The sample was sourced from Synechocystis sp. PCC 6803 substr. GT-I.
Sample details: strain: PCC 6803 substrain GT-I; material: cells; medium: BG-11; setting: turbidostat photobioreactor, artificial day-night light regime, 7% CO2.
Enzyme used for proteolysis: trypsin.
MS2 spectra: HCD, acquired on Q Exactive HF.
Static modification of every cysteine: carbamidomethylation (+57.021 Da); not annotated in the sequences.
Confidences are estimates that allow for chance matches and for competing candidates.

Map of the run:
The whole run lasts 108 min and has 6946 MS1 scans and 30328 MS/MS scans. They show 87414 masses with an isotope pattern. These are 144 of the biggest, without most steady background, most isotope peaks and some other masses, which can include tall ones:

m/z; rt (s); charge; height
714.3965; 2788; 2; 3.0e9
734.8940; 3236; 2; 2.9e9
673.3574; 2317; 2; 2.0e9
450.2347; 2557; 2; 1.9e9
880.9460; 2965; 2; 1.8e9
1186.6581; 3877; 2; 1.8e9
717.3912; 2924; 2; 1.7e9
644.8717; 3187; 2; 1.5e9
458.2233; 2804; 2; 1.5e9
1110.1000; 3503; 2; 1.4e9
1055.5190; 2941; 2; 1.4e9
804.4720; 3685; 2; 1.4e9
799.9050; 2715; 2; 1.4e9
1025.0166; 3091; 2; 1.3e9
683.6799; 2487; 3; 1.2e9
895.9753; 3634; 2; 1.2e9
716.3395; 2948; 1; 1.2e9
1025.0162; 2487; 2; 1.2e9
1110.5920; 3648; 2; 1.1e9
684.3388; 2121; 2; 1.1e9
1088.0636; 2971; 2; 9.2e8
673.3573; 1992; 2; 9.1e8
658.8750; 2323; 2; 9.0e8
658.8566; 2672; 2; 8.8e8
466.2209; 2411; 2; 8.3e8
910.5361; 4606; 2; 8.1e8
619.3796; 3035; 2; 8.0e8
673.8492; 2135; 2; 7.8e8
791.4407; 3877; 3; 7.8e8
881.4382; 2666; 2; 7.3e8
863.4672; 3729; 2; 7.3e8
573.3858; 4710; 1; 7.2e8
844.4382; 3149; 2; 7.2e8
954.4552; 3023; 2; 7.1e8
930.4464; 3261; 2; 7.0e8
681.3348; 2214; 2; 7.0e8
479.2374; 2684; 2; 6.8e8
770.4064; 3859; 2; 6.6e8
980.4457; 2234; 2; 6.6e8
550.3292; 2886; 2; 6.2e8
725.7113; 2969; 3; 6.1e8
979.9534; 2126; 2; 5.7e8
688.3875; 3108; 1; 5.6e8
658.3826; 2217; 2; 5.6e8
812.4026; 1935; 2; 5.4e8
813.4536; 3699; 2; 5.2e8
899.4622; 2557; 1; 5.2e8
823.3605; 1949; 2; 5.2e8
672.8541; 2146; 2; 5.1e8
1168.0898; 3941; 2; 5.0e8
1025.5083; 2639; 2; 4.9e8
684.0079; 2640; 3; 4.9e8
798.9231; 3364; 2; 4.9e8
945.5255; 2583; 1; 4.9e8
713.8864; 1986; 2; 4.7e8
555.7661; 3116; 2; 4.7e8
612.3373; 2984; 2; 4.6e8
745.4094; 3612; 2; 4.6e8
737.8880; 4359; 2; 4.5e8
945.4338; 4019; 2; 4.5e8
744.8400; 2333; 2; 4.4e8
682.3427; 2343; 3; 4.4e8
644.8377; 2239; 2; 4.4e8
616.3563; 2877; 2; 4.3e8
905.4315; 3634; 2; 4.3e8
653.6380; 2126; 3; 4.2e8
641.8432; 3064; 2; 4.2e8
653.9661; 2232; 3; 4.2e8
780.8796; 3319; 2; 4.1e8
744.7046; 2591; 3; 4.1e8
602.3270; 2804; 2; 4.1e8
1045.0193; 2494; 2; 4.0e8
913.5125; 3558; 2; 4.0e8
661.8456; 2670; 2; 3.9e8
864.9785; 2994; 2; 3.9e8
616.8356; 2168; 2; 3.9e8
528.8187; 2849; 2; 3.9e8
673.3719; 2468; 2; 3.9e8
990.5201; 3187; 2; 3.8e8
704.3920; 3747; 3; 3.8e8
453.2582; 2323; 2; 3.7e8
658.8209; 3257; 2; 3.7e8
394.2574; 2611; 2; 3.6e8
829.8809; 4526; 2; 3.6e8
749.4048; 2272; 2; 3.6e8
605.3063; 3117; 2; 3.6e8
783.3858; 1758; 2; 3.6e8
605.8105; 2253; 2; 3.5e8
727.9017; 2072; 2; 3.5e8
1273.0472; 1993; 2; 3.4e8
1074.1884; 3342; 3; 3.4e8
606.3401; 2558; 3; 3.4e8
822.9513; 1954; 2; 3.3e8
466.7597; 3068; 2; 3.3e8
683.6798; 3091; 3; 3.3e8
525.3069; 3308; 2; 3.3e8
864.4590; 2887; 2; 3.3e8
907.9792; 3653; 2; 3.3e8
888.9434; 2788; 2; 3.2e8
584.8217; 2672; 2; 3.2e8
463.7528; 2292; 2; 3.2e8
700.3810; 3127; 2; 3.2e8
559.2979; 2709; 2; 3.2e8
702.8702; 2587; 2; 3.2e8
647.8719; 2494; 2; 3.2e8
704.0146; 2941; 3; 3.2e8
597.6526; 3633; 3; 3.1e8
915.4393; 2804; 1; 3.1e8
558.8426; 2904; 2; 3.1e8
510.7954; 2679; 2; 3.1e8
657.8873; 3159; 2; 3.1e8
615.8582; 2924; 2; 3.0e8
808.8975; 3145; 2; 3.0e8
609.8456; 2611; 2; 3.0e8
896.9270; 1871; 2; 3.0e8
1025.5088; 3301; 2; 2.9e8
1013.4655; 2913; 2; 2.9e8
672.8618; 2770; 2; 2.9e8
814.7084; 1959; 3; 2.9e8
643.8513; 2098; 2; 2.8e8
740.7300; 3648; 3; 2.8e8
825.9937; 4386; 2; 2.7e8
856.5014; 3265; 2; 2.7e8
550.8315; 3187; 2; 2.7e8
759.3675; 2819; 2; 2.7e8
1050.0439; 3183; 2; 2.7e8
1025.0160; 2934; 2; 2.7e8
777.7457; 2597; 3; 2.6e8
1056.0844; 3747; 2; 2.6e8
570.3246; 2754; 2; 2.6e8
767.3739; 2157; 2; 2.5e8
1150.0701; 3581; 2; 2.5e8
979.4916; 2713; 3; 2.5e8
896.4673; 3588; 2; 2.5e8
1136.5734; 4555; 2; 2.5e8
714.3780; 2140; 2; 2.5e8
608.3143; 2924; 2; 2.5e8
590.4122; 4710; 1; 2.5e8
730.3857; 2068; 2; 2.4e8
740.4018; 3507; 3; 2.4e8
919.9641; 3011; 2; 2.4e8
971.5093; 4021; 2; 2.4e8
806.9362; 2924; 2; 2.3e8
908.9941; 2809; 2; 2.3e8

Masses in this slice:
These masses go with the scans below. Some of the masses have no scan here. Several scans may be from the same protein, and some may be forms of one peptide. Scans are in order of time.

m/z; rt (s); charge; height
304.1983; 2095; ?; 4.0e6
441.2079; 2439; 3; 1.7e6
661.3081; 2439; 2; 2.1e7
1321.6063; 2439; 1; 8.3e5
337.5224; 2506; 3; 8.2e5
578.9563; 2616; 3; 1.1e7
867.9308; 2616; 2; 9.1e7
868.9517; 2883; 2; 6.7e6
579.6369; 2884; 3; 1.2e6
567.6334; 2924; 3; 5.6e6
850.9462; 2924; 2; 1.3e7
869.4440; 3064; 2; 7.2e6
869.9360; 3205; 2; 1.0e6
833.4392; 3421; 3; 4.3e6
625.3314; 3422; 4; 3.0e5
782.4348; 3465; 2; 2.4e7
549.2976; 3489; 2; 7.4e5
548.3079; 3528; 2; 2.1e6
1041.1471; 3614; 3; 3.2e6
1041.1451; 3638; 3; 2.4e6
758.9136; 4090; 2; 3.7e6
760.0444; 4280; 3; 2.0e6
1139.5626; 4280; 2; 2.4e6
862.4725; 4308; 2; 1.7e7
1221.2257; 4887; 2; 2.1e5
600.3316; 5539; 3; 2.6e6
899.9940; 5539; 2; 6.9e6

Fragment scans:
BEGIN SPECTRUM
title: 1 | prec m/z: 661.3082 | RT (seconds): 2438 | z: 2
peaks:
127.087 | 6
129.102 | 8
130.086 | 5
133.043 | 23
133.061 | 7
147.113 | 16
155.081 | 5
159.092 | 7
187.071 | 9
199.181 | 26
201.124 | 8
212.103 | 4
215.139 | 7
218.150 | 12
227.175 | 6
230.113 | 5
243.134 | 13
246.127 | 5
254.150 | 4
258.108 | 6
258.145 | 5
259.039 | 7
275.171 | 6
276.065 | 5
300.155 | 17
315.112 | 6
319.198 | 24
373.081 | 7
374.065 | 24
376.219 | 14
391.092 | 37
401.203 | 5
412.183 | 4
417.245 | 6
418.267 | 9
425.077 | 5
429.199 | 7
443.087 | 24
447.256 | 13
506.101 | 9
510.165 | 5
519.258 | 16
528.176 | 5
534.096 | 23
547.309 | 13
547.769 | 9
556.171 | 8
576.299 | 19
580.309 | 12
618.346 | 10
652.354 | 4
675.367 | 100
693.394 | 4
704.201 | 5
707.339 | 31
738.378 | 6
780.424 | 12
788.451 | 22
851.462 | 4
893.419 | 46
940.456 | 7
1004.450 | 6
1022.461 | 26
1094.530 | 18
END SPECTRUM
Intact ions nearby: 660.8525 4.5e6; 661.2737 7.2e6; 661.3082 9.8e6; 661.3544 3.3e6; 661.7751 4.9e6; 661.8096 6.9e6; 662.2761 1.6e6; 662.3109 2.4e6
Explained peaks:
y(1)+ 147.113
y(2)+ 275.171
y(3)+ 376.219
y(4)+ 447.256
y(5)+ 576.299
y(6)+ 707.339
y(7)+ 893.419
y(8)+ 1022.461
b(2)+ 187.071
b(3)+ 300.155
b(4)+ 429.199
y(1)-H2O+ 129.102
y(1)-NH3+ 130.086
y(2)-NH3+ 258.145
y(8)-H2O+ 1004.450
a(4)+ 401.203
immonium W 159.092
Hits:
- ADIEWMEATQK - 0.99
Protein: Slr0606 protein (slr0606, P74753)

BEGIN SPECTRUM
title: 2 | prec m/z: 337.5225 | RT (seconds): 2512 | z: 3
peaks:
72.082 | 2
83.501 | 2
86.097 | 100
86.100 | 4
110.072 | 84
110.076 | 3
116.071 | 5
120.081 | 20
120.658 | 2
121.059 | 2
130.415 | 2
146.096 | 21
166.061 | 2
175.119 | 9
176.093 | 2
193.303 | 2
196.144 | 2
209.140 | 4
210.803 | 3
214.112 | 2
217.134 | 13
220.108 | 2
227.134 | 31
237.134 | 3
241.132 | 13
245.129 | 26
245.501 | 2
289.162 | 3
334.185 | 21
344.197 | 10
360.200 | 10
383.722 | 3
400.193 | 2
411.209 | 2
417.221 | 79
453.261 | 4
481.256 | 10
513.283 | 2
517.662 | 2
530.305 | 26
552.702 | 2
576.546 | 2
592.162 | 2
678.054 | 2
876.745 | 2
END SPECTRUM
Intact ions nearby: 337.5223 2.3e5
Explained peaks:
y(1)+ 175.119
y(2)+ 289.162
y(3)+ 360.200
y(4)+ 417.221
y(5)+ 530.305
y(6)++ 334.185
y(7)++ 383.722
b(2)+ 245.129
b(3)+ 344.197
b(4)+ 481.256
b(4)++ 241.132
y(4)-NH3+ 400.193
y(5)-NH3+ 513.283
a(1)+ 146.096
a(2)+ 217.134
a(4)+ 453.261
int. VH-CO 209.140
int. VH 237.134
immonium V 72.082
immonium L/I 86.097
immonium H 110.072
immonium F 120.081
Hits:
- (+26)-FAVHLGANR - 0.85
- something unlisted - 0.15
Protein: Cytochrome f (petA, P26287)

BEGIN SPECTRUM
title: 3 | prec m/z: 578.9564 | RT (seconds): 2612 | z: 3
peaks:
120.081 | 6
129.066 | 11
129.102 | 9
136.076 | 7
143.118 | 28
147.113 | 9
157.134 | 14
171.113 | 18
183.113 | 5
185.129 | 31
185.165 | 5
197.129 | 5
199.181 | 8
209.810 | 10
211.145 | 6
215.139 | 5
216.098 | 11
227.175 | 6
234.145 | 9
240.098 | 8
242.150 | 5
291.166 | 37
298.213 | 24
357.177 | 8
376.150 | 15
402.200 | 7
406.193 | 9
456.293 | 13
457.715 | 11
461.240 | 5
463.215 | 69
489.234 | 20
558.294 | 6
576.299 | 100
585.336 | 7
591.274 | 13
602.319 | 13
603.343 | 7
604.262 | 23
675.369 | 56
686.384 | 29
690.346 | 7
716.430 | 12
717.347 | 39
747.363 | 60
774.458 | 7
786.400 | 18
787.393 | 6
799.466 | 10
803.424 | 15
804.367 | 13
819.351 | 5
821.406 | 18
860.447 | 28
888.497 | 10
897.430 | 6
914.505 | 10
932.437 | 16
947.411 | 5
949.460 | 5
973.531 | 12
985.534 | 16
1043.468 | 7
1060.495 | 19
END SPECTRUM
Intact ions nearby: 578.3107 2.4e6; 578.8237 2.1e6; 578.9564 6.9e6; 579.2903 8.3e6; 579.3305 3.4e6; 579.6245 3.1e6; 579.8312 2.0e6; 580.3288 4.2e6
Explained peaks:
y(1)+ 147.113
y(2)+ 234.145
y(3)+ 291.166
y(4)+ 406.193
y(5)+ 463.215
y(6)+ 576.299
y(7)+ 675.369
y(8)+ 803.424
b(2)+ 211.145
b(4)+ 489.234
b(5)+ 602.319
b(6)+ 717.347
b(8)+ 932.437
b(9)+ 1060.495
y(1)-H2O+ 129.102
y(6)-H2O+ 558.294
y(8)-NH3+ 786.400
b(9)-NH3+ 1043.468
a(4)+ 461.240
int. LG-CO 143.118
int. LG 171.113
int. SQ 216.098
int. PYD 376.150
int. PYDLD 604.262
immonium Y 136.076
Hits:
- IPYDLDSQQVLGDGSK - 0.99
Protein: Cytochrome f (petA, P26287)
Another precursor seems to contribute: ALLLGVTDEAR, charge 2, m/z 579.33; its peaks: b(2)+ 185.129, b(3)+ 298.213, y(5)+ 591.274, y(6)+ 690.346, y(7)+ 747.363, y(8)+ 860.447, y(9)+ 973.531

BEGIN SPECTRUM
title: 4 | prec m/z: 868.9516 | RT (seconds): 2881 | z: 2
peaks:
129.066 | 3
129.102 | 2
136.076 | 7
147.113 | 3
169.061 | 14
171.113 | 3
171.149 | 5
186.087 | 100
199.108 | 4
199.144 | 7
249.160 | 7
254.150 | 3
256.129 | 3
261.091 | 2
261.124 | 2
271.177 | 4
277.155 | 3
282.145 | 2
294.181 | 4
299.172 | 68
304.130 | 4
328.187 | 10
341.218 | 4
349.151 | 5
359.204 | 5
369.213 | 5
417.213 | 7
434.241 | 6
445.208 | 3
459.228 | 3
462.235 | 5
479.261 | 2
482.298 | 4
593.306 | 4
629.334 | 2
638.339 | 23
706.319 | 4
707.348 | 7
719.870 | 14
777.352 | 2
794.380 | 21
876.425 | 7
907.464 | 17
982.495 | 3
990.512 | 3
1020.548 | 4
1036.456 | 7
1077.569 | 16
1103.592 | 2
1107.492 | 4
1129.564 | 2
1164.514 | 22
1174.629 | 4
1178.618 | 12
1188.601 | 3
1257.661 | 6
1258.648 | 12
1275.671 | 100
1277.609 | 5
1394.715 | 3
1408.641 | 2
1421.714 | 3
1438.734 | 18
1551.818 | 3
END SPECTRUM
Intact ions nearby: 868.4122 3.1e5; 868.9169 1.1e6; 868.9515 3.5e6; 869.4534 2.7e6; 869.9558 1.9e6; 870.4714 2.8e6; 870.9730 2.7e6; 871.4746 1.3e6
Explained peaks:
y(1)+ 147.113
y(2)+ 294.181
y(4)+ 479.261
y(5)+ 593.306
y(6)+ 707.348
y(7)+ 794.380
y(8)+ 907.464
y(9)+ 1020.548
y(10)+ 1077.569
y(11)+ 1178.618
y(12)+ 1275.671
y(12)++ 638.339
y(13)+ 1438.734
y(13)++ 719.870
y(14)+ 1551.818
b(2)+ 186.087
b(3)+ 299.172
b(4)+ 462.235
b(12)+ 1258.648
y(1)-H2O+ 129.102
y(2)-NH3+ 277.155
y(7)-NH3+ 777.352
y(12)-H2O+ 1257.661
y(12)-H2O++ 629.334
y(13)-NH3+ 1421.714
b(2)-NH3+ 169.061
b(3)-NH3+ 282.145
b(4)-NH3+ 445.208
a(3)+ 271.177
a(4)+ 434.241
int. GL 171.113
int. PT 199.108
int. PTG 256.129
int. YP 261.124
int. PTGL 369.213
int. PTGLL 482.298
immonium Y 136.076
Hits:
- GQIYPTGLLSNNNAFK - 0.99
Protein: Cytochrome f (petA, P26287)

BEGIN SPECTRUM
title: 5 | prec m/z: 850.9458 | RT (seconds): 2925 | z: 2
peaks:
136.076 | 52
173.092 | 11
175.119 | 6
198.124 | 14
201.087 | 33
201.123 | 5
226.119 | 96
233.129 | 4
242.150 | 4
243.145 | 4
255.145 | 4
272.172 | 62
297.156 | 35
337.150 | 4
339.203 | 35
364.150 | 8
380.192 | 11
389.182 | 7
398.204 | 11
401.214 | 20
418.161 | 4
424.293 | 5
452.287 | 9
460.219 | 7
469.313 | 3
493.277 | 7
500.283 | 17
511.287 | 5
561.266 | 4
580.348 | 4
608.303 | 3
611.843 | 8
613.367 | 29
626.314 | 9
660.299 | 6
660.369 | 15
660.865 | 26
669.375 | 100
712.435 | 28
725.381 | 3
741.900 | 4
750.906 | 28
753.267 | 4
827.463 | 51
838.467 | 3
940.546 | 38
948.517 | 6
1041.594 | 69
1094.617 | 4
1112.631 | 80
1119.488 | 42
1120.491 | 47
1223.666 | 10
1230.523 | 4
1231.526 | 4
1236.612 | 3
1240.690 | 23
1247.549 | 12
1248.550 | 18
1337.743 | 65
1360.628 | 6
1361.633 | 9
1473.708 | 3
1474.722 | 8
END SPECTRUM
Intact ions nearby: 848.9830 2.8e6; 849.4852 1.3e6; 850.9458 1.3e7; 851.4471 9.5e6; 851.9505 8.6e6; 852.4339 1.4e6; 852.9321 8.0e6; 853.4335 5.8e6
Explained peaks:
y(1)+ 175.119
y(2)+ 272.172
y(3)+ 401.214
y(4)+ 500.283
y(5)+ 613.367
y(6)+ 712.435
y(7)+ 827.463
y(8)+ 940.546
y(9)+ 1041.594
y(10)+ 1112.631
y(11)+ 1240.690
y(12)+ 1337.743
y(12)++ 669.375
y(13)++ 750.906
b(2)+ 201.087
b(3)+ 364.150
b(6)+ 660.299
y(2)-NH3+ 255.145
y(10)-H2O+ 1094.617
y(11)-NH3+ 1223.666
y(11)-H2O++ 611.843
y(12)-H2O++ 660.369
y(12)-NH3++ 660.865
y(13)-H2O++ 741.900
a(2)+ 173.092
int. PQ-CO 198.124
int. PQ 226.119
int. PQA 297.156
int. YPQ 389.182
int. PQAT 398.204
int. YPQA 460.219
int. PQATI 511.287
int. PQATID 626.314
immonium Y 136.076
Hits:
- AEYPQATIDVIVEPR - 0.99
Protein: Slr0606 protein (slr0606, P74753)

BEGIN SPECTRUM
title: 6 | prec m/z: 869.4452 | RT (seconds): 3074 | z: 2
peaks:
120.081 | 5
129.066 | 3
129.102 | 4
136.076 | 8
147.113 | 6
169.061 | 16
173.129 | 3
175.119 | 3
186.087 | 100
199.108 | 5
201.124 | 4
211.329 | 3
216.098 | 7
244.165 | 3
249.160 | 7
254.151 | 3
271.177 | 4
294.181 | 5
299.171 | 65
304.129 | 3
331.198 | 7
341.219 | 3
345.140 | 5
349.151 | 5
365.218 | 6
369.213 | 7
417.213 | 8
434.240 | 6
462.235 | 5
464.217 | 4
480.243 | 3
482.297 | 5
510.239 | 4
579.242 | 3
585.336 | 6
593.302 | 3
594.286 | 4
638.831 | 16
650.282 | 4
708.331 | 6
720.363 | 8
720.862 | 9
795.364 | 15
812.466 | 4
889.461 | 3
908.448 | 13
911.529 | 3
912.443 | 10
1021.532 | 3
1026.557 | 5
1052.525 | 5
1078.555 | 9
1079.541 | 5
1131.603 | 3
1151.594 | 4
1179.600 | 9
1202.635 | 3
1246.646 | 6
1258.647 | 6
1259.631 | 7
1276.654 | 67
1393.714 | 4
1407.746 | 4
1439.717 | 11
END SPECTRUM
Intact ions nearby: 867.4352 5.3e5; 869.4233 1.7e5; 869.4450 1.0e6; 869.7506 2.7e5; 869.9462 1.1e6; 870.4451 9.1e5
Compared with scan 4, this peptide measures about 0.99 Da heavier. Shared peaks include that scan's b(2)+, b(3)+, b(4)+, b(12)+, y(1)+ and y(2)+. Shifted by that mass: scan 4's y(4)+ to 480.243, y(5)+ to 594.286, y(6)+ to 708.331, y(7)+ to 795.364, y(8)+ to 908.448.
Explained peaks:
y(1)+ 147.113
y(2)+ 294.181
y(3)+ 365.218
y(4)+ 480.243
y(5)+ 594.286
y(6)+ 708.331
y(7)+ 795.364
y(8)+ 908.448
y(9)+ 1021.532
y(10)+ 1078.555
y(11)+ 1179.600
y(12)+ 1276.654
y(12)++ 638.831
y(13)+ 1439.717
y(13)++ 720.363
b(2)+ 186.087
b(3)+ 299.171
b(4)+ 462.235
b(12)+ 1258.647
y(1)-H2O+ 129.102
y(12)-NH3+ 1259.631
b(2)-NH3+ 169.061
a(3)+ 271.177
a(4)+ 434.240
int. LS-CO 173.129
int. PT 199.108
int. LS 201.124
int. PTGL 369.213
int. PTGLL 482.297
immonium F 120.081
immonium Y 136.076
y(13)++ isotope 720.862
Hits:
- GQIYPTGLLSNNN(deam)AFK - 0.65
- GQIYPTGLLSNN(deam)NAFK - 0.20
- GQIYPTGLLSN(deam)NNAFK - 0.15
The fragments leave the site open.
Protein: Cytochrome f (petA, P26287)

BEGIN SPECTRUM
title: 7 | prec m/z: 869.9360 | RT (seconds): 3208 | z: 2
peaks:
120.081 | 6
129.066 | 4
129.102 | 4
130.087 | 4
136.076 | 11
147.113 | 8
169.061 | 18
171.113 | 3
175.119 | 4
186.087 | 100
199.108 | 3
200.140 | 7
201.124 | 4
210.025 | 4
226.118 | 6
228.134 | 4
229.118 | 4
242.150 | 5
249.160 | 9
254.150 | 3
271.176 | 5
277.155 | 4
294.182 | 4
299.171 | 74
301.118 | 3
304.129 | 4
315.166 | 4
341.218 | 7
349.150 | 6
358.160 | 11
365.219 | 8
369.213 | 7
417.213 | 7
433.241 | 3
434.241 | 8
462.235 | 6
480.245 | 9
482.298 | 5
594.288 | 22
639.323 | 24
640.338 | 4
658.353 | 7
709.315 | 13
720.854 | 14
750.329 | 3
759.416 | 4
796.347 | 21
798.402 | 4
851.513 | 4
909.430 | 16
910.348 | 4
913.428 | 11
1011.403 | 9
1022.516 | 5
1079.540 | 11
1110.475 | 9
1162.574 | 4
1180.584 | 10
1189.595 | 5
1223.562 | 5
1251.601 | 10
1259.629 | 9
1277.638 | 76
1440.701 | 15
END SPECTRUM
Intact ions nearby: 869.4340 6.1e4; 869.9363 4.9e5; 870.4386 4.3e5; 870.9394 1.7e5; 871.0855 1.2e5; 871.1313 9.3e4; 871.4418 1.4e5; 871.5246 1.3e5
Compared with scan 4, the neutral mass is about 1.97 Da heavier. Recurring here: scan 4's b(2)+, b(3)+, b(4)+, y(1)+ and y(2)+. Moved by the same mass: that scan's y(6)+ to 709.315, y(7)+ to 796.347, y(8)+ to 909.430, y(9)+ to 1022.516, y(10)+ to 1079.540.
Explained peaks:
y(1)+ 147.113
y(2)+ 294.182
y(3)+ 365.219
y(4)+ 480.245
y(5)+ 594.288
y(6)+ 709.315
y(7)+ 796.347
y(8)+ 909.430
y(9)+ 1022.516
y(10)+ 1079.540
y(11)+ 1180.584
y(12)+ 1277.638
y(12)++ 639.323
y(13)+ 1440.701
y(13)++ 720.854
b(2)+ 186.087
b(3)+ 299.171
b(4)+ 462.235
b(12)+ 1259.629
y(1)-H2O+ 129.102
y(1)-NH3+ 130.087
y(2)-NH3+ 277.155
y(11)-H2O+ 1162.574
b(2)-NH3+ 169.061
a(3)+ 271.176
a(4)+ 434.241
int. GL 171.113
int. PT 199.108
int. LS 201.124
int. QI 242.150
int. PTGL 369.213
int. PTGLL 482.298
immonium F 120.081
immonium Y 136.076
Hits:
- GQIYPTGLLSN(deam)NN(deam)AFK - 0.65
- GQIYPTGLLSN(deam)N(deam)NAFK - 0.30
The fragments leave the site open.
Protein: Cytochrome f (petA, P26287)

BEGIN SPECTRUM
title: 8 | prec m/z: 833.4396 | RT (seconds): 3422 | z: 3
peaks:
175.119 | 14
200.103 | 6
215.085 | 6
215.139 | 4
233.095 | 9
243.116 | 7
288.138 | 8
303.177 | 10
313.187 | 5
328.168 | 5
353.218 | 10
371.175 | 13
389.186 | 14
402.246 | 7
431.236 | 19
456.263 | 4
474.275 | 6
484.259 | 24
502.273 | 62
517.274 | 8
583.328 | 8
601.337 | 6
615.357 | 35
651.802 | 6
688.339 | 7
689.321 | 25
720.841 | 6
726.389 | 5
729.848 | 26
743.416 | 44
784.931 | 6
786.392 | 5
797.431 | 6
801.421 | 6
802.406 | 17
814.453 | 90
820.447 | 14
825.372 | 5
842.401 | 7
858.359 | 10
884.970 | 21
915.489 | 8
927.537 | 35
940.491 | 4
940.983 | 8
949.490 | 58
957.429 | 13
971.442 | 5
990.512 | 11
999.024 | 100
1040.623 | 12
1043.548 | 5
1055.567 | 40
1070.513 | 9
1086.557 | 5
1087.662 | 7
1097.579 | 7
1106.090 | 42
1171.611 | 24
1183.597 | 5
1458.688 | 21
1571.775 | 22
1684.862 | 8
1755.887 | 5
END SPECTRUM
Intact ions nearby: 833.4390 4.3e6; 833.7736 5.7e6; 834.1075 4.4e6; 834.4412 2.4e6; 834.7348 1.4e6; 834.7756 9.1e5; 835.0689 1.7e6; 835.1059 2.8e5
Explained peaks:
y(1)+ 175.119
y(2)+ 303.177
y(3)+ 431.236
y(5)+ 615.357
y(6)+ 743.416
y(7)+ 814.453
y(8)+ 927.537
y(9)+ 1040.623
y(13)++ 784.931
y(14)++ 820.447
y(15)++ 884.970
y(16)++ 949.490
y(18)++ 1055.567
y(19)++ 1106.090
y(20)++ 1171.611
b(3)+ 288.138
b(4)+ 389.186
b(5)+ 502.273
b(6)+ 601.337
b(10)+ 1086.557
b(13)+ 1458.688
b(13)++ 729.848
b(14)+ 1571.775
b(14)++ 786.392
b(15)+ 1684.862
b(16)+ 1755.887
b(18)++ 999.024
y(6)-NH3+ 726.389
y(7)-NH3+ 797.431
y(16)-H2O++ 940.491
y(16)-NH3++ 940.983
y(19)-NH3++ 1097.579
b(4)-H2O+ 371.175
b(5)-H2O+ 484.259
b(6)-H2O+ 583.328
b(13)-H2O++ 720.841
b(18)-NH3++ 990.512
a(5)+ 474.275
int. AQ 200.103
int. MT-H2O 215.085
int. TL 215.139
int. MT 233.095
int. IAQ 313.187
Hits:
- GVMTLVEEARENELIAQLAQQR - 0.99
Protein: Uncharacterized sugar kinase slr0537 (slr0537, Q55480)
Another precursor seems to contribute: NSAGNEVAVTCEVQQLLGDNQVR, charge 3, m/z 834.41; its peaks: y(3)+ 402.246, y(6)+ 688.339, y(7)+ 801.421, b(9)+ 842.401

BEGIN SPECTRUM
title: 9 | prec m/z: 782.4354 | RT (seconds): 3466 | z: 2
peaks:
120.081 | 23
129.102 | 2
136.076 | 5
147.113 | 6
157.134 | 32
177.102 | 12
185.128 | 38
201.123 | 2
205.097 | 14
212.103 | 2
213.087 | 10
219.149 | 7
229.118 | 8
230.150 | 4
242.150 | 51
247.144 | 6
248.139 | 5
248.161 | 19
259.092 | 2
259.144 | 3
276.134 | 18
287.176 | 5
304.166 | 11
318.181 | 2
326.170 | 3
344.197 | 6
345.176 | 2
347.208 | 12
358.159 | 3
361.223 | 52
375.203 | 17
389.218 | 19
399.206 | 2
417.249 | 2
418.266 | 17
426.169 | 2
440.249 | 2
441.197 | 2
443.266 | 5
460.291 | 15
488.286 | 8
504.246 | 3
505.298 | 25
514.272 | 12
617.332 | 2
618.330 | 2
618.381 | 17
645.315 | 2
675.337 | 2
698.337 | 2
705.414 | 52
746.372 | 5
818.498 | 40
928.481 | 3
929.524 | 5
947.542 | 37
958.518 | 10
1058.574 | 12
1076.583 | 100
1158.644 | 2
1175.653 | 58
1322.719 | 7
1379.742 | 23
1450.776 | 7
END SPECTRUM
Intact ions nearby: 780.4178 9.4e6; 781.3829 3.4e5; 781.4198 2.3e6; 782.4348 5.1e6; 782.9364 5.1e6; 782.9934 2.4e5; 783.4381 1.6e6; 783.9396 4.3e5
Explained peaks:
y(1)+ 147.113
y(2)+ 248.161
y(4)+ 418.266
y(5)+ 505.298
y(6)+ 618.381
y(7)+ 705.414
y(8)+ 818.498
y(9)+ 947.542
y(10)+ 1076.583
y(11)+ 1175.653
y(12)+ 1322.719
y(13)+ 1379.742
y(14)+ 1450.776
b(2)+ 185.128
b(3)+ 242.150
b(4)+ 389.218
b(5)+ 488.286
b(6)+ 617.332
b(7)+ 746.372
y(1)-H2O+ 129.102
y(2)-H2O+ 230.150
y(9)-H2O+ 929.524
y(10)-H2O+ 1058.574
b(9)-H2O+ 928.481
a(2)+ 157.134
a(4)+ 361.223
a(5)+ 460.291
int. GF-CO 177.102
int. LS 201.123
int. GF 205.097
int. FV-CO 219.149
int. VE 229.118
int. FV 247.144
int. EE 259.092
int. AGF 276.134
int. GFV 304.166
int. SLSG 345.176
int. VEE 358.159
int. AGFV 375.203
immonium F 120.081
Hits:
- LAGFVEELSLSGITK - 0.99
Protein: Slr0670 protein (slr0670, P72937)

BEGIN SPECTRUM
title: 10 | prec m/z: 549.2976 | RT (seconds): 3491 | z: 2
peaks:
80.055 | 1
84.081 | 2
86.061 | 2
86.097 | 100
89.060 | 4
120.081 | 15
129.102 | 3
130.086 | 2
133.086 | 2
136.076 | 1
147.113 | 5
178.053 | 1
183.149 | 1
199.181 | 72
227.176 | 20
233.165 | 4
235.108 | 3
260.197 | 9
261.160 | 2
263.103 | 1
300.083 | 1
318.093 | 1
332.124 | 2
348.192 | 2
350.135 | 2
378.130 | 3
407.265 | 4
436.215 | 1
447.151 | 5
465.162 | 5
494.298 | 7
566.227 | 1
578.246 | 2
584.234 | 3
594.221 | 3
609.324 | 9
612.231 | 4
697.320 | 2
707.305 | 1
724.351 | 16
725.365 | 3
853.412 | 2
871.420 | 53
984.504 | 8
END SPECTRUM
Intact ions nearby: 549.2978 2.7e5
Explained peaks:
y(1)+ 147.113
y(2)+ 260.197
y(3)+ 407.265
y(4)+ 494.298
y(5)+ 609.324
y(6)+ 724.351
y(7)+ 871.420
y(7)++ 436.215
y(8)+ 984.504
b(2)+ 227.176
y(1)-H2O+ 129.102
y(1)-NH3+ 130.086
y(7)-H2O+ 853.412
a(2)+ 199.181
int. LF-CO 233.165
int. SF 235.108
int. LF 261.160
int. FD 263.103
int. DDS-H2O 300.083
int. DDS 318.093
int. DSF-H2O 332.124
int. SFL 348.192
int. DSF 350.135
int. FDD 378.130
int. FDDS 465.162
immonium K-NH3 84.081
immonium L/I 86.097
immonium F 120.081
Hits:
- LLFDDSFLK - 0.99
Protein: site-specific DNA-methyltransferase (adenine-specific) (slr6050, Q6YRV4)

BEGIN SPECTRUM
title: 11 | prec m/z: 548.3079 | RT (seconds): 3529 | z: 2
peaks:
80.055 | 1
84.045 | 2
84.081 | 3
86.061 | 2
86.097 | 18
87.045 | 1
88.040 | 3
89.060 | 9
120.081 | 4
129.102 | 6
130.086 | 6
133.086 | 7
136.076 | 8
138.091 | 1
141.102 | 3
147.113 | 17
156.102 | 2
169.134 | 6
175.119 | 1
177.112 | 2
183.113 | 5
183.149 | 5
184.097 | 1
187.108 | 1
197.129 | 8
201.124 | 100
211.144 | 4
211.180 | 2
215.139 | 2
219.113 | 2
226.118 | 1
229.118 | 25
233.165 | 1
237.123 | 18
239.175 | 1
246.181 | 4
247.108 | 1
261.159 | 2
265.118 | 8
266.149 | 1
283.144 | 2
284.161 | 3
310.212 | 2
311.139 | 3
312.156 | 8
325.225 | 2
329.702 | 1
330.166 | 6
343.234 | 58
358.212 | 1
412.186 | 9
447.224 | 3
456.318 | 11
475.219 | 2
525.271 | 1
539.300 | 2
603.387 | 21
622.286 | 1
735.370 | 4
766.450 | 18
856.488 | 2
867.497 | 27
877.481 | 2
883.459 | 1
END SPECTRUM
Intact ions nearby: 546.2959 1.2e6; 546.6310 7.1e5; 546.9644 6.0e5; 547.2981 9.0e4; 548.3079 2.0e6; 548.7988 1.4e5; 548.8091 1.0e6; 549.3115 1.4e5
Explained peaks:
y(1)+ 147.113
y(2)+ 246.181
y(3)+ 343.234
y(4)+ 456.318
y(5)+ 603.387
y(6)+ 766.450
y(7)+ 867.497
b(2)+ 229.118
b(3)+ 330.166
y(1)-H2O+ 129.102
y(1)-NH3+ 130.086
y(3)-H2O+ 325.225
b(3)-H2O+ 312.156
b(4)-H2O+ 475.219
b(5)-H2O+ 622.286
b(6)-H2O+ 735.370
a(1)+ 88.040
a(2)+ 201.124
precursor-H2O++ 539.300
int. PV-CO 169.134
int. LP-CO 183.149
int. PV 197.129
int. LP 211.144
int. LT 215.139
int. FL-CO 233.165
int. TY-CO 237.123
int. TY-H2O 247.108
int. FL 261.159
int. TY 265.118
int. YF-CO 283.144
int. LPV 310.212
int. YF 311.139
int. FLP 358.212
int. TYF 412.186
int. LTYF 525.271
immonium K-NH3 84.081
immonium L/I 86.097
immonium F 120.081
immonium Y 136.076
Hits:
- DLTYFLPVK - 0.99
Protein: Molybdopterin molybdenumtransferase (moeA, Q55368)

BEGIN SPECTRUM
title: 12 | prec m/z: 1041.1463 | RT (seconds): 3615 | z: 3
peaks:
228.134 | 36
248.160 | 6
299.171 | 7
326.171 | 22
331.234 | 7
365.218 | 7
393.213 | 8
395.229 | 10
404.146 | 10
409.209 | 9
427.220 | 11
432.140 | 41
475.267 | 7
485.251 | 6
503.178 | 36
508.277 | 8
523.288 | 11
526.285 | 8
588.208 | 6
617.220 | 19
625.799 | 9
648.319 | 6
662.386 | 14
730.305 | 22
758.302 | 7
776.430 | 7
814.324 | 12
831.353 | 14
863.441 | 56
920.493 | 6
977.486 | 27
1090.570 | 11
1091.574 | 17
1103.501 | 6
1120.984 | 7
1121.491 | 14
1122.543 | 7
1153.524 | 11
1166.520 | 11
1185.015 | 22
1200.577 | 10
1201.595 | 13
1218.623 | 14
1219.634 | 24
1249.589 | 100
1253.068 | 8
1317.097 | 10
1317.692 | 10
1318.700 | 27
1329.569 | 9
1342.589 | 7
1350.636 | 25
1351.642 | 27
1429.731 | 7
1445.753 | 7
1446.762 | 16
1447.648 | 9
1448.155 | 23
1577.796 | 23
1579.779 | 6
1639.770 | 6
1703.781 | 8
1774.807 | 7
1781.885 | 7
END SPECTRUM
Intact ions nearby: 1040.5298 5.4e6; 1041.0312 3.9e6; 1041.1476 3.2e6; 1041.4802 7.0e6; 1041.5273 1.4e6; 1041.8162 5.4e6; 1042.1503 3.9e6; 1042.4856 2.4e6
Explained peaks:
y(6)+ 758.302
y(10)+ 1166.520
y(11)+ 1329.569
y(15)+ 1703.781
y(16)+ 1774.807
y(20)++ 1120.984
y(22)++ 1185.015
y(25)++ 1342.589
y(27)++ 1447.648
b(2)+ 228.134
y(15)-CH4SO+ 1639.770
b(10)-H2O+ 920.493
y(20)++ isotope 1121.491
y(27)++ isotope 1448.155
Hits:
- VQPIDTVGAGDMYAGGFLYGLTHGM(ox)DYEK - 0.90
Protein: Uncharacterized sugar kinase slr0537 (slr0537, Q55480)
Another precursor seems to contribute: GIGAGFMQVQLNPGWQFTK, charge 2, m/z 1040.03; its peaks: y(2)+ 248.160, b(4)+ 299.171, y(3)+ 395.229, y(4)+ 523.288, y(7)+ 863.441, y(8)+ 977.486, y(9)+ 1090.570, y(10)+ 1218.623, y(11)+ 1317.692, y(12)+ 1445.753

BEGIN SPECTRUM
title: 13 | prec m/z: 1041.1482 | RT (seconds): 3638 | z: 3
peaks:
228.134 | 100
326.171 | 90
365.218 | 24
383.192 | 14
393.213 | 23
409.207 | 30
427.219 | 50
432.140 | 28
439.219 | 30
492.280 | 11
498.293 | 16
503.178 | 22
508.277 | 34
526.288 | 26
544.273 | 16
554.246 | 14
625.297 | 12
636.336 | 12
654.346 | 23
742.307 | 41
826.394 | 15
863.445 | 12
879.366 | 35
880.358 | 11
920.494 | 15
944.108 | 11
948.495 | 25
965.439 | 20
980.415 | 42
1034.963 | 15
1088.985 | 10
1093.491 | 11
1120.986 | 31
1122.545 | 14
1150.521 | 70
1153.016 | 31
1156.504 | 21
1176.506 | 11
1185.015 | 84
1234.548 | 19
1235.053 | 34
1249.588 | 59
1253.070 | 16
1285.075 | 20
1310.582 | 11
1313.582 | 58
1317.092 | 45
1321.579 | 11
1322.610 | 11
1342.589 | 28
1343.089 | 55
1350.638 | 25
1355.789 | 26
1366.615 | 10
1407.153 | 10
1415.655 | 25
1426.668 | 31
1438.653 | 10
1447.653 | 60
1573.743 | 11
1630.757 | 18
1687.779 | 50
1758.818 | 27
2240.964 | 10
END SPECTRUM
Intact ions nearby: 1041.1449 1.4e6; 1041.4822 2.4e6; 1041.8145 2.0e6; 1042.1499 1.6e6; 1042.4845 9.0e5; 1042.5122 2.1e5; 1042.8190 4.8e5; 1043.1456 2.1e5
Same precursor as scan 12 and at about the same time. A modification may sit on another residue here, which would move the fragments between the two sites. Recurring here: that scan's b(2)+, y(20)++, y(22)++, y(25)++ and y(27)++.
Explained peaks:
y(3)+ 439.219
y(4)+ 554.246
y(6)+ 742.307
y(7)+ 879.366
y(8)+ 980.415
y(9)+ 1093.491
y(10)+ 1150.521
y(11)+ 1313.582
y(12)+ 1426.668
y(13)+ 1573.743
y(14)+ 1630.757
y(15)+ 1687.779
y(16)+ 1758.818
y(18)++ 1034.963
y(20)+ 2240.964
y(20)++ 1120.986
y(21)++ 1156.504
y(22)++ 1185.015
y(23)++ 1234.548
y(24)++ 1285.075
y(25)++ 1342.589
y(27)++ 1447.653
y(27)+++ 965.439
b(2)+ 228.134
b(6)+ 654.346
y(20)-CH4SO++ 1088.985
y(22)-CH4SO++ 1153.016
y(22)-NH3++ 1176.506
y(24)-CH4SO++ 1253.070
y(25)-CH4SO++ 1310.582
y(27)-CH4SO++ 1415.655
y(27)-H2O++ 1438.653
b(6)-H2O+ 636.336
int. PID 326.171
int. PIDT 427.219
int. PIDTV 526.288
y(23)++ isotope 1235.053
y(25)++ isotope 1343.089
Hits:
- VQPIDTVGAGDM(ox)YAGGFLYGLTHGMDYEK - 0.99
Protein: Uncharacterized sugar kinase slr0537 (slr0537, Q55480)

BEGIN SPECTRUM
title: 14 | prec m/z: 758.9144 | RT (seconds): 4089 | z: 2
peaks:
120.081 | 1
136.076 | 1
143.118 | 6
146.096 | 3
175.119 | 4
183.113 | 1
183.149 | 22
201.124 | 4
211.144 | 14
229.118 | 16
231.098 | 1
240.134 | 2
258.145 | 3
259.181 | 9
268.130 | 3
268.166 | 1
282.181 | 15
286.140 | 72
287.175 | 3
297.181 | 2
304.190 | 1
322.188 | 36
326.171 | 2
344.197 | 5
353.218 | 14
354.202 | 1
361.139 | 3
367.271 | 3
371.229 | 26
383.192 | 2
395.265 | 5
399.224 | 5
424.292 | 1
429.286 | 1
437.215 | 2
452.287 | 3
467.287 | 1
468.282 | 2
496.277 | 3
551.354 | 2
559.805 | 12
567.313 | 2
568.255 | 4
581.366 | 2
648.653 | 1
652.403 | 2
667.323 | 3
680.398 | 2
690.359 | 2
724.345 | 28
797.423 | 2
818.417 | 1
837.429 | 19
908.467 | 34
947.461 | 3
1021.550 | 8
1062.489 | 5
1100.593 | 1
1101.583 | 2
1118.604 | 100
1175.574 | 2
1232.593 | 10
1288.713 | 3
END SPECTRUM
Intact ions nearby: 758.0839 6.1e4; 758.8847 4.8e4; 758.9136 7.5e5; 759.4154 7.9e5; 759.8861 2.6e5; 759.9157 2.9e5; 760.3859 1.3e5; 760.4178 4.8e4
Explained peaks:
y(1)+ 175.119
y(2)+ 322.188
y(3)+ 437.215
y(4)+ 568.255
y(5)+ 667.323
y(6)+ 724.345
y(7)+ 837.429
y(8)+ 908.467
y(9)+ 1021.550
y(10)+ 1118.604
y(10)++ 559.805
y(12)+ 1288.713
b(2)+ 229.118
b(3)+ 286.140
b(4)+ 399.224
b(5)+ 496.277
b(7)+ 680.398
y(10)-H2O+ 1100.593
y(10)-NH3+ 1101.583
b(3)-H2O+ 268.130
a(2)+ 201.124
a(3)+ 258.145
a(4)+ 371.229
a(5)+ 468.282
a(7)+ 652.403
int. LP-CO 183.149
int. LP 211.144
int. GLP 268.166
int. PIA 282.181
int. DGLP 383.192
int. LPIA 395.265
int. PIALG 452.287
int. PIALGV 551.354
immonium F 120.081
Hits:
- LDGLPIALGVMDFR - 0.99
Protein: Acetyl-coenzyme A carboxylase carboxyl transferase subunit beta (accD, Q57417)

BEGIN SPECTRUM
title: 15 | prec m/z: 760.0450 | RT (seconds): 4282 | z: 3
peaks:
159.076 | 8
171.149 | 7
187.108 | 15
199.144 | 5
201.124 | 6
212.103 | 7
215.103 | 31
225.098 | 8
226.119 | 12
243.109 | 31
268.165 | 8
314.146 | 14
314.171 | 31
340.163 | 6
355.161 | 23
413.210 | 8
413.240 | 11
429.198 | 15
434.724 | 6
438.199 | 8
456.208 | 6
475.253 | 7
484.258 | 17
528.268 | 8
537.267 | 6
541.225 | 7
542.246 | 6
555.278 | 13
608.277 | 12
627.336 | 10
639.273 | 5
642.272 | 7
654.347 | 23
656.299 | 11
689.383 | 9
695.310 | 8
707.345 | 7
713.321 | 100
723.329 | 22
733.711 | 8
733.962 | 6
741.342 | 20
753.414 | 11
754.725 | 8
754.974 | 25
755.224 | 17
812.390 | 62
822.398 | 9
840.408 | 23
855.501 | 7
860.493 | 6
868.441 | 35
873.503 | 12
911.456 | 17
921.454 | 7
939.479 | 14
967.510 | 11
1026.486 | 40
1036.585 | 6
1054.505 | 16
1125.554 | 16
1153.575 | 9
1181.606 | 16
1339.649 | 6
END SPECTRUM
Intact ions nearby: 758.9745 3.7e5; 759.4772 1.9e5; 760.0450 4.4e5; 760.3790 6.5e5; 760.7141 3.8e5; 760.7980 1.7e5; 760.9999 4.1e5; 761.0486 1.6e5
Explained peaks:
y(2)+ 243.109
y(3)+ 314.146
y(4)+ 413.210
y(6)+ 656.299
y(7)+ 713.321
y(8)+ 812.390
y(9)+ 911.456
y(10)+ 1026.486
y(11)+ 1125.554
y(13)+ 1339.649
b(5)+ 541.225
b(6)+ 642.272
b(7)+ 741.342
b(8)+ 840.408
b(9)+ 939.479
b(10)+ 1054.505
b(11)+ 1153.575
y(2)-H2O+ 225.098
y(6)-NH3+ 639.273
y(7)-H2O+ 695.310
b(7)-H2O+ 723.329
b(8)-H2O+ 822.398
a(2)+ 159.076
int. VV-CO 171.149
int. VD-CO 187.108
int. VV 199.144
int. TV 201.124
int. VD 215.103
int. PQ 226.119
int. VVD 314.171
int. PQE 355.161
int. VVVD 413.240
int. DVVD 429.198
int. PQET 456.208
int. PQETV 555.278
int. PQETVV 654.347
Hits:
- DAPQETVVVDVVDVVGQDVAHS - 0.99
Protein: Sll0846 protein (sll0846, P73752)

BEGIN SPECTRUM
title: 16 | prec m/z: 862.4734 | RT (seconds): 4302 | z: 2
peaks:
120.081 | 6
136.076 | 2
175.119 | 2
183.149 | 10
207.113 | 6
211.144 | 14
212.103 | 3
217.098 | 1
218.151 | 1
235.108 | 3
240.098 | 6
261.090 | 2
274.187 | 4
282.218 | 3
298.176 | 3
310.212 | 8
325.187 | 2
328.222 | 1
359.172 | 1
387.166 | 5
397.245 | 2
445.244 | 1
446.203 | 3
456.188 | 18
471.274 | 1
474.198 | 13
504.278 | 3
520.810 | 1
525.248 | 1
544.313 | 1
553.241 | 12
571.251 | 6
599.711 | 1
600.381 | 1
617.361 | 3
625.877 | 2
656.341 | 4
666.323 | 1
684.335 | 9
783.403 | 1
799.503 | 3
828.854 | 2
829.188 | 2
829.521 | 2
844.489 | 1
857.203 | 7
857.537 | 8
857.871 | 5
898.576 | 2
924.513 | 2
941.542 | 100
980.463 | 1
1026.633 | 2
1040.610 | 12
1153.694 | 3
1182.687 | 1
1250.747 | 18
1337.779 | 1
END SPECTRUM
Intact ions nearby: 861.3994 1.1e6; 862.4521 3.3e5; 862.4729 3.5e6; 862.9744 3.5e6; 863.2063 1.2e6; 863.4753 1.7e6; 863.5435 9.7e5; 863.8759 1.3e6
Explained peaks:
y(1)+ 175.119
y(2)+ 274.187
y(4)+ 504.278
y(5)+ 617.361
y(7)+ 844.489
y(8)+ 941.542
y(8)++ 471.274
y(9)+ 1040.610
y(9)++ 520.810
y(10)+ 1153.694
y(11)+ 1250.747
y(11)++ 625.877
y(12)+ 1337.779
b(2)+ 240.098
b(3)+ 387.166
b(4)+ 474.198
b(5)+ 571.251
b(6)+ 684.335
b(7)+ 783.403
y(8)-NH3+ 924.513
b(4)-H2O+ 456.188
b(5)-H2O+ 553.241
b(6)-H2O+ 666.323
a(2)+ 212.103
a(3)+ 359.172
a(4)+ 446.203
a(6)+ 656.341
int. PL-CO 183.149
int. FS-CO 207.113
int. PL 211.144
int. FS-H2O 217.098
int. FS 235.108
int. SPL 298.176
int. PLV 310.212
int. PNI 325.187
int. IIT 328.222
int. SPLV 397.245
int. FSPL 445.244
immonium F 120.081
Hits:
- (pyro)-QQFSPLVPNIITEVR - 0.99
Protein: Slr0670 protein (slr0670, P72937)

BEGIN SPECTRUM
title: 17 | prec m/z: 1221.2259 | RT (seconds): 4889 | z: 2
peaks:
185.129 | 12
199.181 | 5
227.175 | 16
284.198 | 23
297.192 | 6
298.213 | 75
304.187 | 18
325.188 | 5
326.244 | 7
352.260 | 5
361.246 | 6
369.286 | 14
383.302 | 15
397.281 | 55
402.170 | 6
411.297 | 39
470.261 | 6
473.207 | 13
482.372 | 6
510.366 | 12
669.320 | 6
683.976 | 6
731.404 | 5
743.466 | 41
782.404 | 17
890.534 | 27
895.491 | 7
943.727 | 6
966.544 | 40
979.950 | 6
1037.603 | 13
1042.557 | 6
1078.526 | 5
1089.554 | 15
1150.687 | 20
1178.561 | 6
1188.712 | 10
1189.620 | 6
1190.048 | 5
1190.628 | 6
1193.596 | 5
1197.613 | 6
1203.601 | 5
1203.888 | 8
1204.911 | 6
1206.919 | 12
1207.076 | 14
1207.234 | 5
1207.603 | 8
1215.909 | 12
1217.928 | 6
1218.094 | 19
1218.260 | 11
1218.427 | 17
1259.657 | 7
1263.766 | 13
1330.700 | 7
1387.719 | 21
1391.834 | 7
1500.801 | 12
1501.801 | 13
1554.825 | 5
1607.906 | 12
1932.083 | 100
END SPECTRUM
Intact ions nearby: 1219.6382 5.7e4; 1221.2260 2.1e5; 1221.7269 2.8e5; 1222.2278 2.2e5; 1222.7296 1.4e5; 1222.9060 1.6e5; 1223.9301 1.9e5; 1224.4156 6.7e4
Explained peaks:
y(3)+ 361.246
y(7)+ 743.466
y(8)+ 890.534
y(9)+ 1037.603
y(10)+ 1150.687
y(11)+ 1263.766
y(12)+ 1391.834
y(14)+ 1607.906
y(18)+ 1932.083
y(18)++ 966.544
b(2)+ 227.175
b(3)+ 298.213
b(4)+ 411.297
b(5)+ 510.366
a(2)+ 199.181
a(4)+ 383.302
a(5)+ 482.372
int. LA 185.129
int. ALV 284.198
int. PGGI 325.188
int. LALV 397.281
Hits:
- ILALVPGGISEQILFFPTIATLK - 0.99
Protein: Slr0606 protein (slr0606, P74753)

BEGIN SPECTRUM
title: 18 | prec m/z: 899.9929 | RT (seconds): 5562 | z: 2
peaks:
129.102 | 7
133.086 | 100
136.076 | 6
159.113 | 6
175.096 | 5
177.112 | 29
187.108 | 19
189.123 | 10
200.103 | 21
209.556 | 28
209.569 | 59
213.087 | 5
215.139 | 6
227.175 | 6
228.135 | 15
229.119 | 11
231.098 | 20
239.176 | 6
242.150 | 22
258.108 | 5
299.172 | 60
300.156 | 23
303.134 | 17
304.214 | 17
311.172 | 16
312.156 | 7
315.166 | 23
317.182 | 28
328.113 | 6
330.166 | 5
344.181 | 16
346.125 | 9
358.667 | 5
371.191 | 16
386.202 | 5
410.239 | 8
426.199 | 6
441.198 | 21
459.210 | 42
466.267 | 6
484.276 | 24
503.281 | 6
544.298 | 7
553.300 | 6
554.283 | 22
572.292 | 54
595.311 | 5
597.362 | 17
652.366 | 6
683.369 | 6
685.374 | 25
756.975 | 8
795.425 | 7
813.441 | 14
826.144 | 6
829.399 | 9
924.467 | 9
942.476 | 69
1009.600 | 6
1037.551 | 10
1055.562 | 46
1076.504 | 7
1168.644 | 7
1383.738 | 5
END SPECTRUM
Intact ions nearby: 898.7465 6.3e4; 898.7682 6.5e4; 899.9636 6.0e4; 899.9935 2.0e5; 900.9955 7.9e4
Explained peaks:
y(2)+ 189.123
y(3)+ 317.182
y(5)+ 503.281
b(2)+ 229.119
b(3)+ 330.166
b(4)+ 459.210
b(5)+ 572.292
b(6)+ 685.374
b(7)+ 813.441
b(8)+ 942.476
b(9)+ 1055.562
b(10)+ 1168.644
b(12)+ 1383.738
y(3)-H2O+ 299.172
y(3)-NH3+ 300.156
b(3)-H2O+ 312.156
b(4)-H2O+ 441.198
b(5)-H2O+ 554.283
b(7)-H2O+ 795.425
b(8)-H2O+ 924.467
b(9)-H2O+ 1037.551
a(5)+ 544.298
int. QSV 315.166
int. DTE-H2O 328.113
int. TEI 344.181
int. DTE 346.125
int. LQE 371.191
int. SVQA 386.202
int. EILQ 484.276
Hits:
- LDTEILQEILQSVQAV - 0.99
Protein: Uncharacterized sugar kinase slr0537 (slr0537, Q55480)

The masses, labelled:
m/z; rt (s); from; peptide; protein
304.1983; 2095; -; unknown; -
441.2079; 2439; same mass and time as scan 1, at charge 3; ADIEWMEATQK; Slr0606 protein (P74753)
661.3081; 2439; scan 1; ADIEWMEATQK; Slr0606 protein (P74753)
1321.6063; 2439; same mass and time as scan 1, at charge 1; ADIEWMEATQK; Slr0606 protein (P74753)
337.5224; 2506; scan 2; (+26)-FAVHLGANR; petA
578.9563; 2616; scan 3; IPYDLDSQQVLGDGSK; petA
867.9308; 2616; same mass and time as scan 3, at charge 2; IPYDLDSQQVLGDGSK; petA
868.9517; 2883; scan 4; GQIYPTGLLSNNNAFK; petA
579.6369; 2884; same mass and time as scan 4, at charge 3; GQIYPTGLLSNNNAFK; petA
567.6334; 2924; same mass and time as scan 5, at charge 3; AEYPQATIDVIVEPR; Slr0606 protein (P74753)
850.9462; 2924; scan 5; AEYPQATIDVIVEPR; Slr0606 protein (P74753)
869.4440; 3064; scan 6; GQIYPTGLLSNNN(deam)AFK (site uncertain); petA
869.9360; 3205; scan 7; GQIYPTGLLSN(deam)NN(deam)AFK (site uncertain); petA
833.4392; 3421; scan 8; GVMTLVEEARENELIAQLAQQR; slr0537
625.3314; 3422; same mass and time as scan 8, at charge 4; GVMTLVEEARENELIAQLAQQR; slr0537
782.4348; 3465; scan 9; LAGFVEELSLSGITK; Slr0670 protein (P72937)
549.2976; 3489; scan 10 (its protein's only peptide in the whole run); LLFDDSFLK; site-specific DNA-methyltransferase (adenine-specific) (Q6YRV4) (rests on one peptide)
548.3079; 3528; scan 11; DLTYFLPVK; moeA
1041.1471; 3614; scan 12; VQPIDTVGAGDMYAGGFLYGLTHGM(ox)DYEK; slr0537
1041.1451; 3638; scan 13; VQPIDTVGAGDM(ox)YAGGFLYGLTHGMDYEK; slr0537
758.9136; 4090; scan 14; LDGLPIALGVMDFR; accD
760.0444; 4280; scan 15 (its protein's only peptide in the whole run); DAPQETVVVDVVDVVGQDVAHS; Sll0846 protein (P73752) (rests on one peptide)
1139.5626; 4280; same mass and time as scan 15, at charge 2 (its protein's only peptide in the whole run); DAPQETVVVDVVDVVGQDVAHS; Sll0846 protein (P73752) (rests on one peptide)
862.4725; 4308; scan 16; (pyro)-QQFSPLVPNIITEVR; Slr0670 protein (P72937)
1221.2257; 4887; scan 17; ILALVPGGISEQILFFPTIATLK; Slr0606 protein (P74753)
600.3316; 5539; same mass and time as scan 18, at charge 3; LDTEILQEILQSVQAV; slr0537
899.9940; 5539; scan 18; LDTEILQEILQSVQAV; slr0537

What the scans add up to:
- Scans 1, 5 and 17: 3 peptides of Slr0606 protein (slr0606, P74753). These scans cover residues 3-40 and 154-164 of its 317 residues.
- Scans 2, 3, 4, 6 and 7: 3 peptides of Cytochrome f (petA, P26287). These scans cover residues 96-111, 191-199 and 202-217 of its 328 residues.
- Scans 8, 12, 13 and 18: 3 peptides of Uncharacterized sugar kinase slr0537 (slr0537, Q55480). These scans cover residues 34-55, 270-298 and 318-333 of its 333 residues.
- Scans 9 and 16: 2 peptides of Slr0670 protein (slr0670, P72937). These scans cover residues 18-32 and 221-235 of its 291 residues.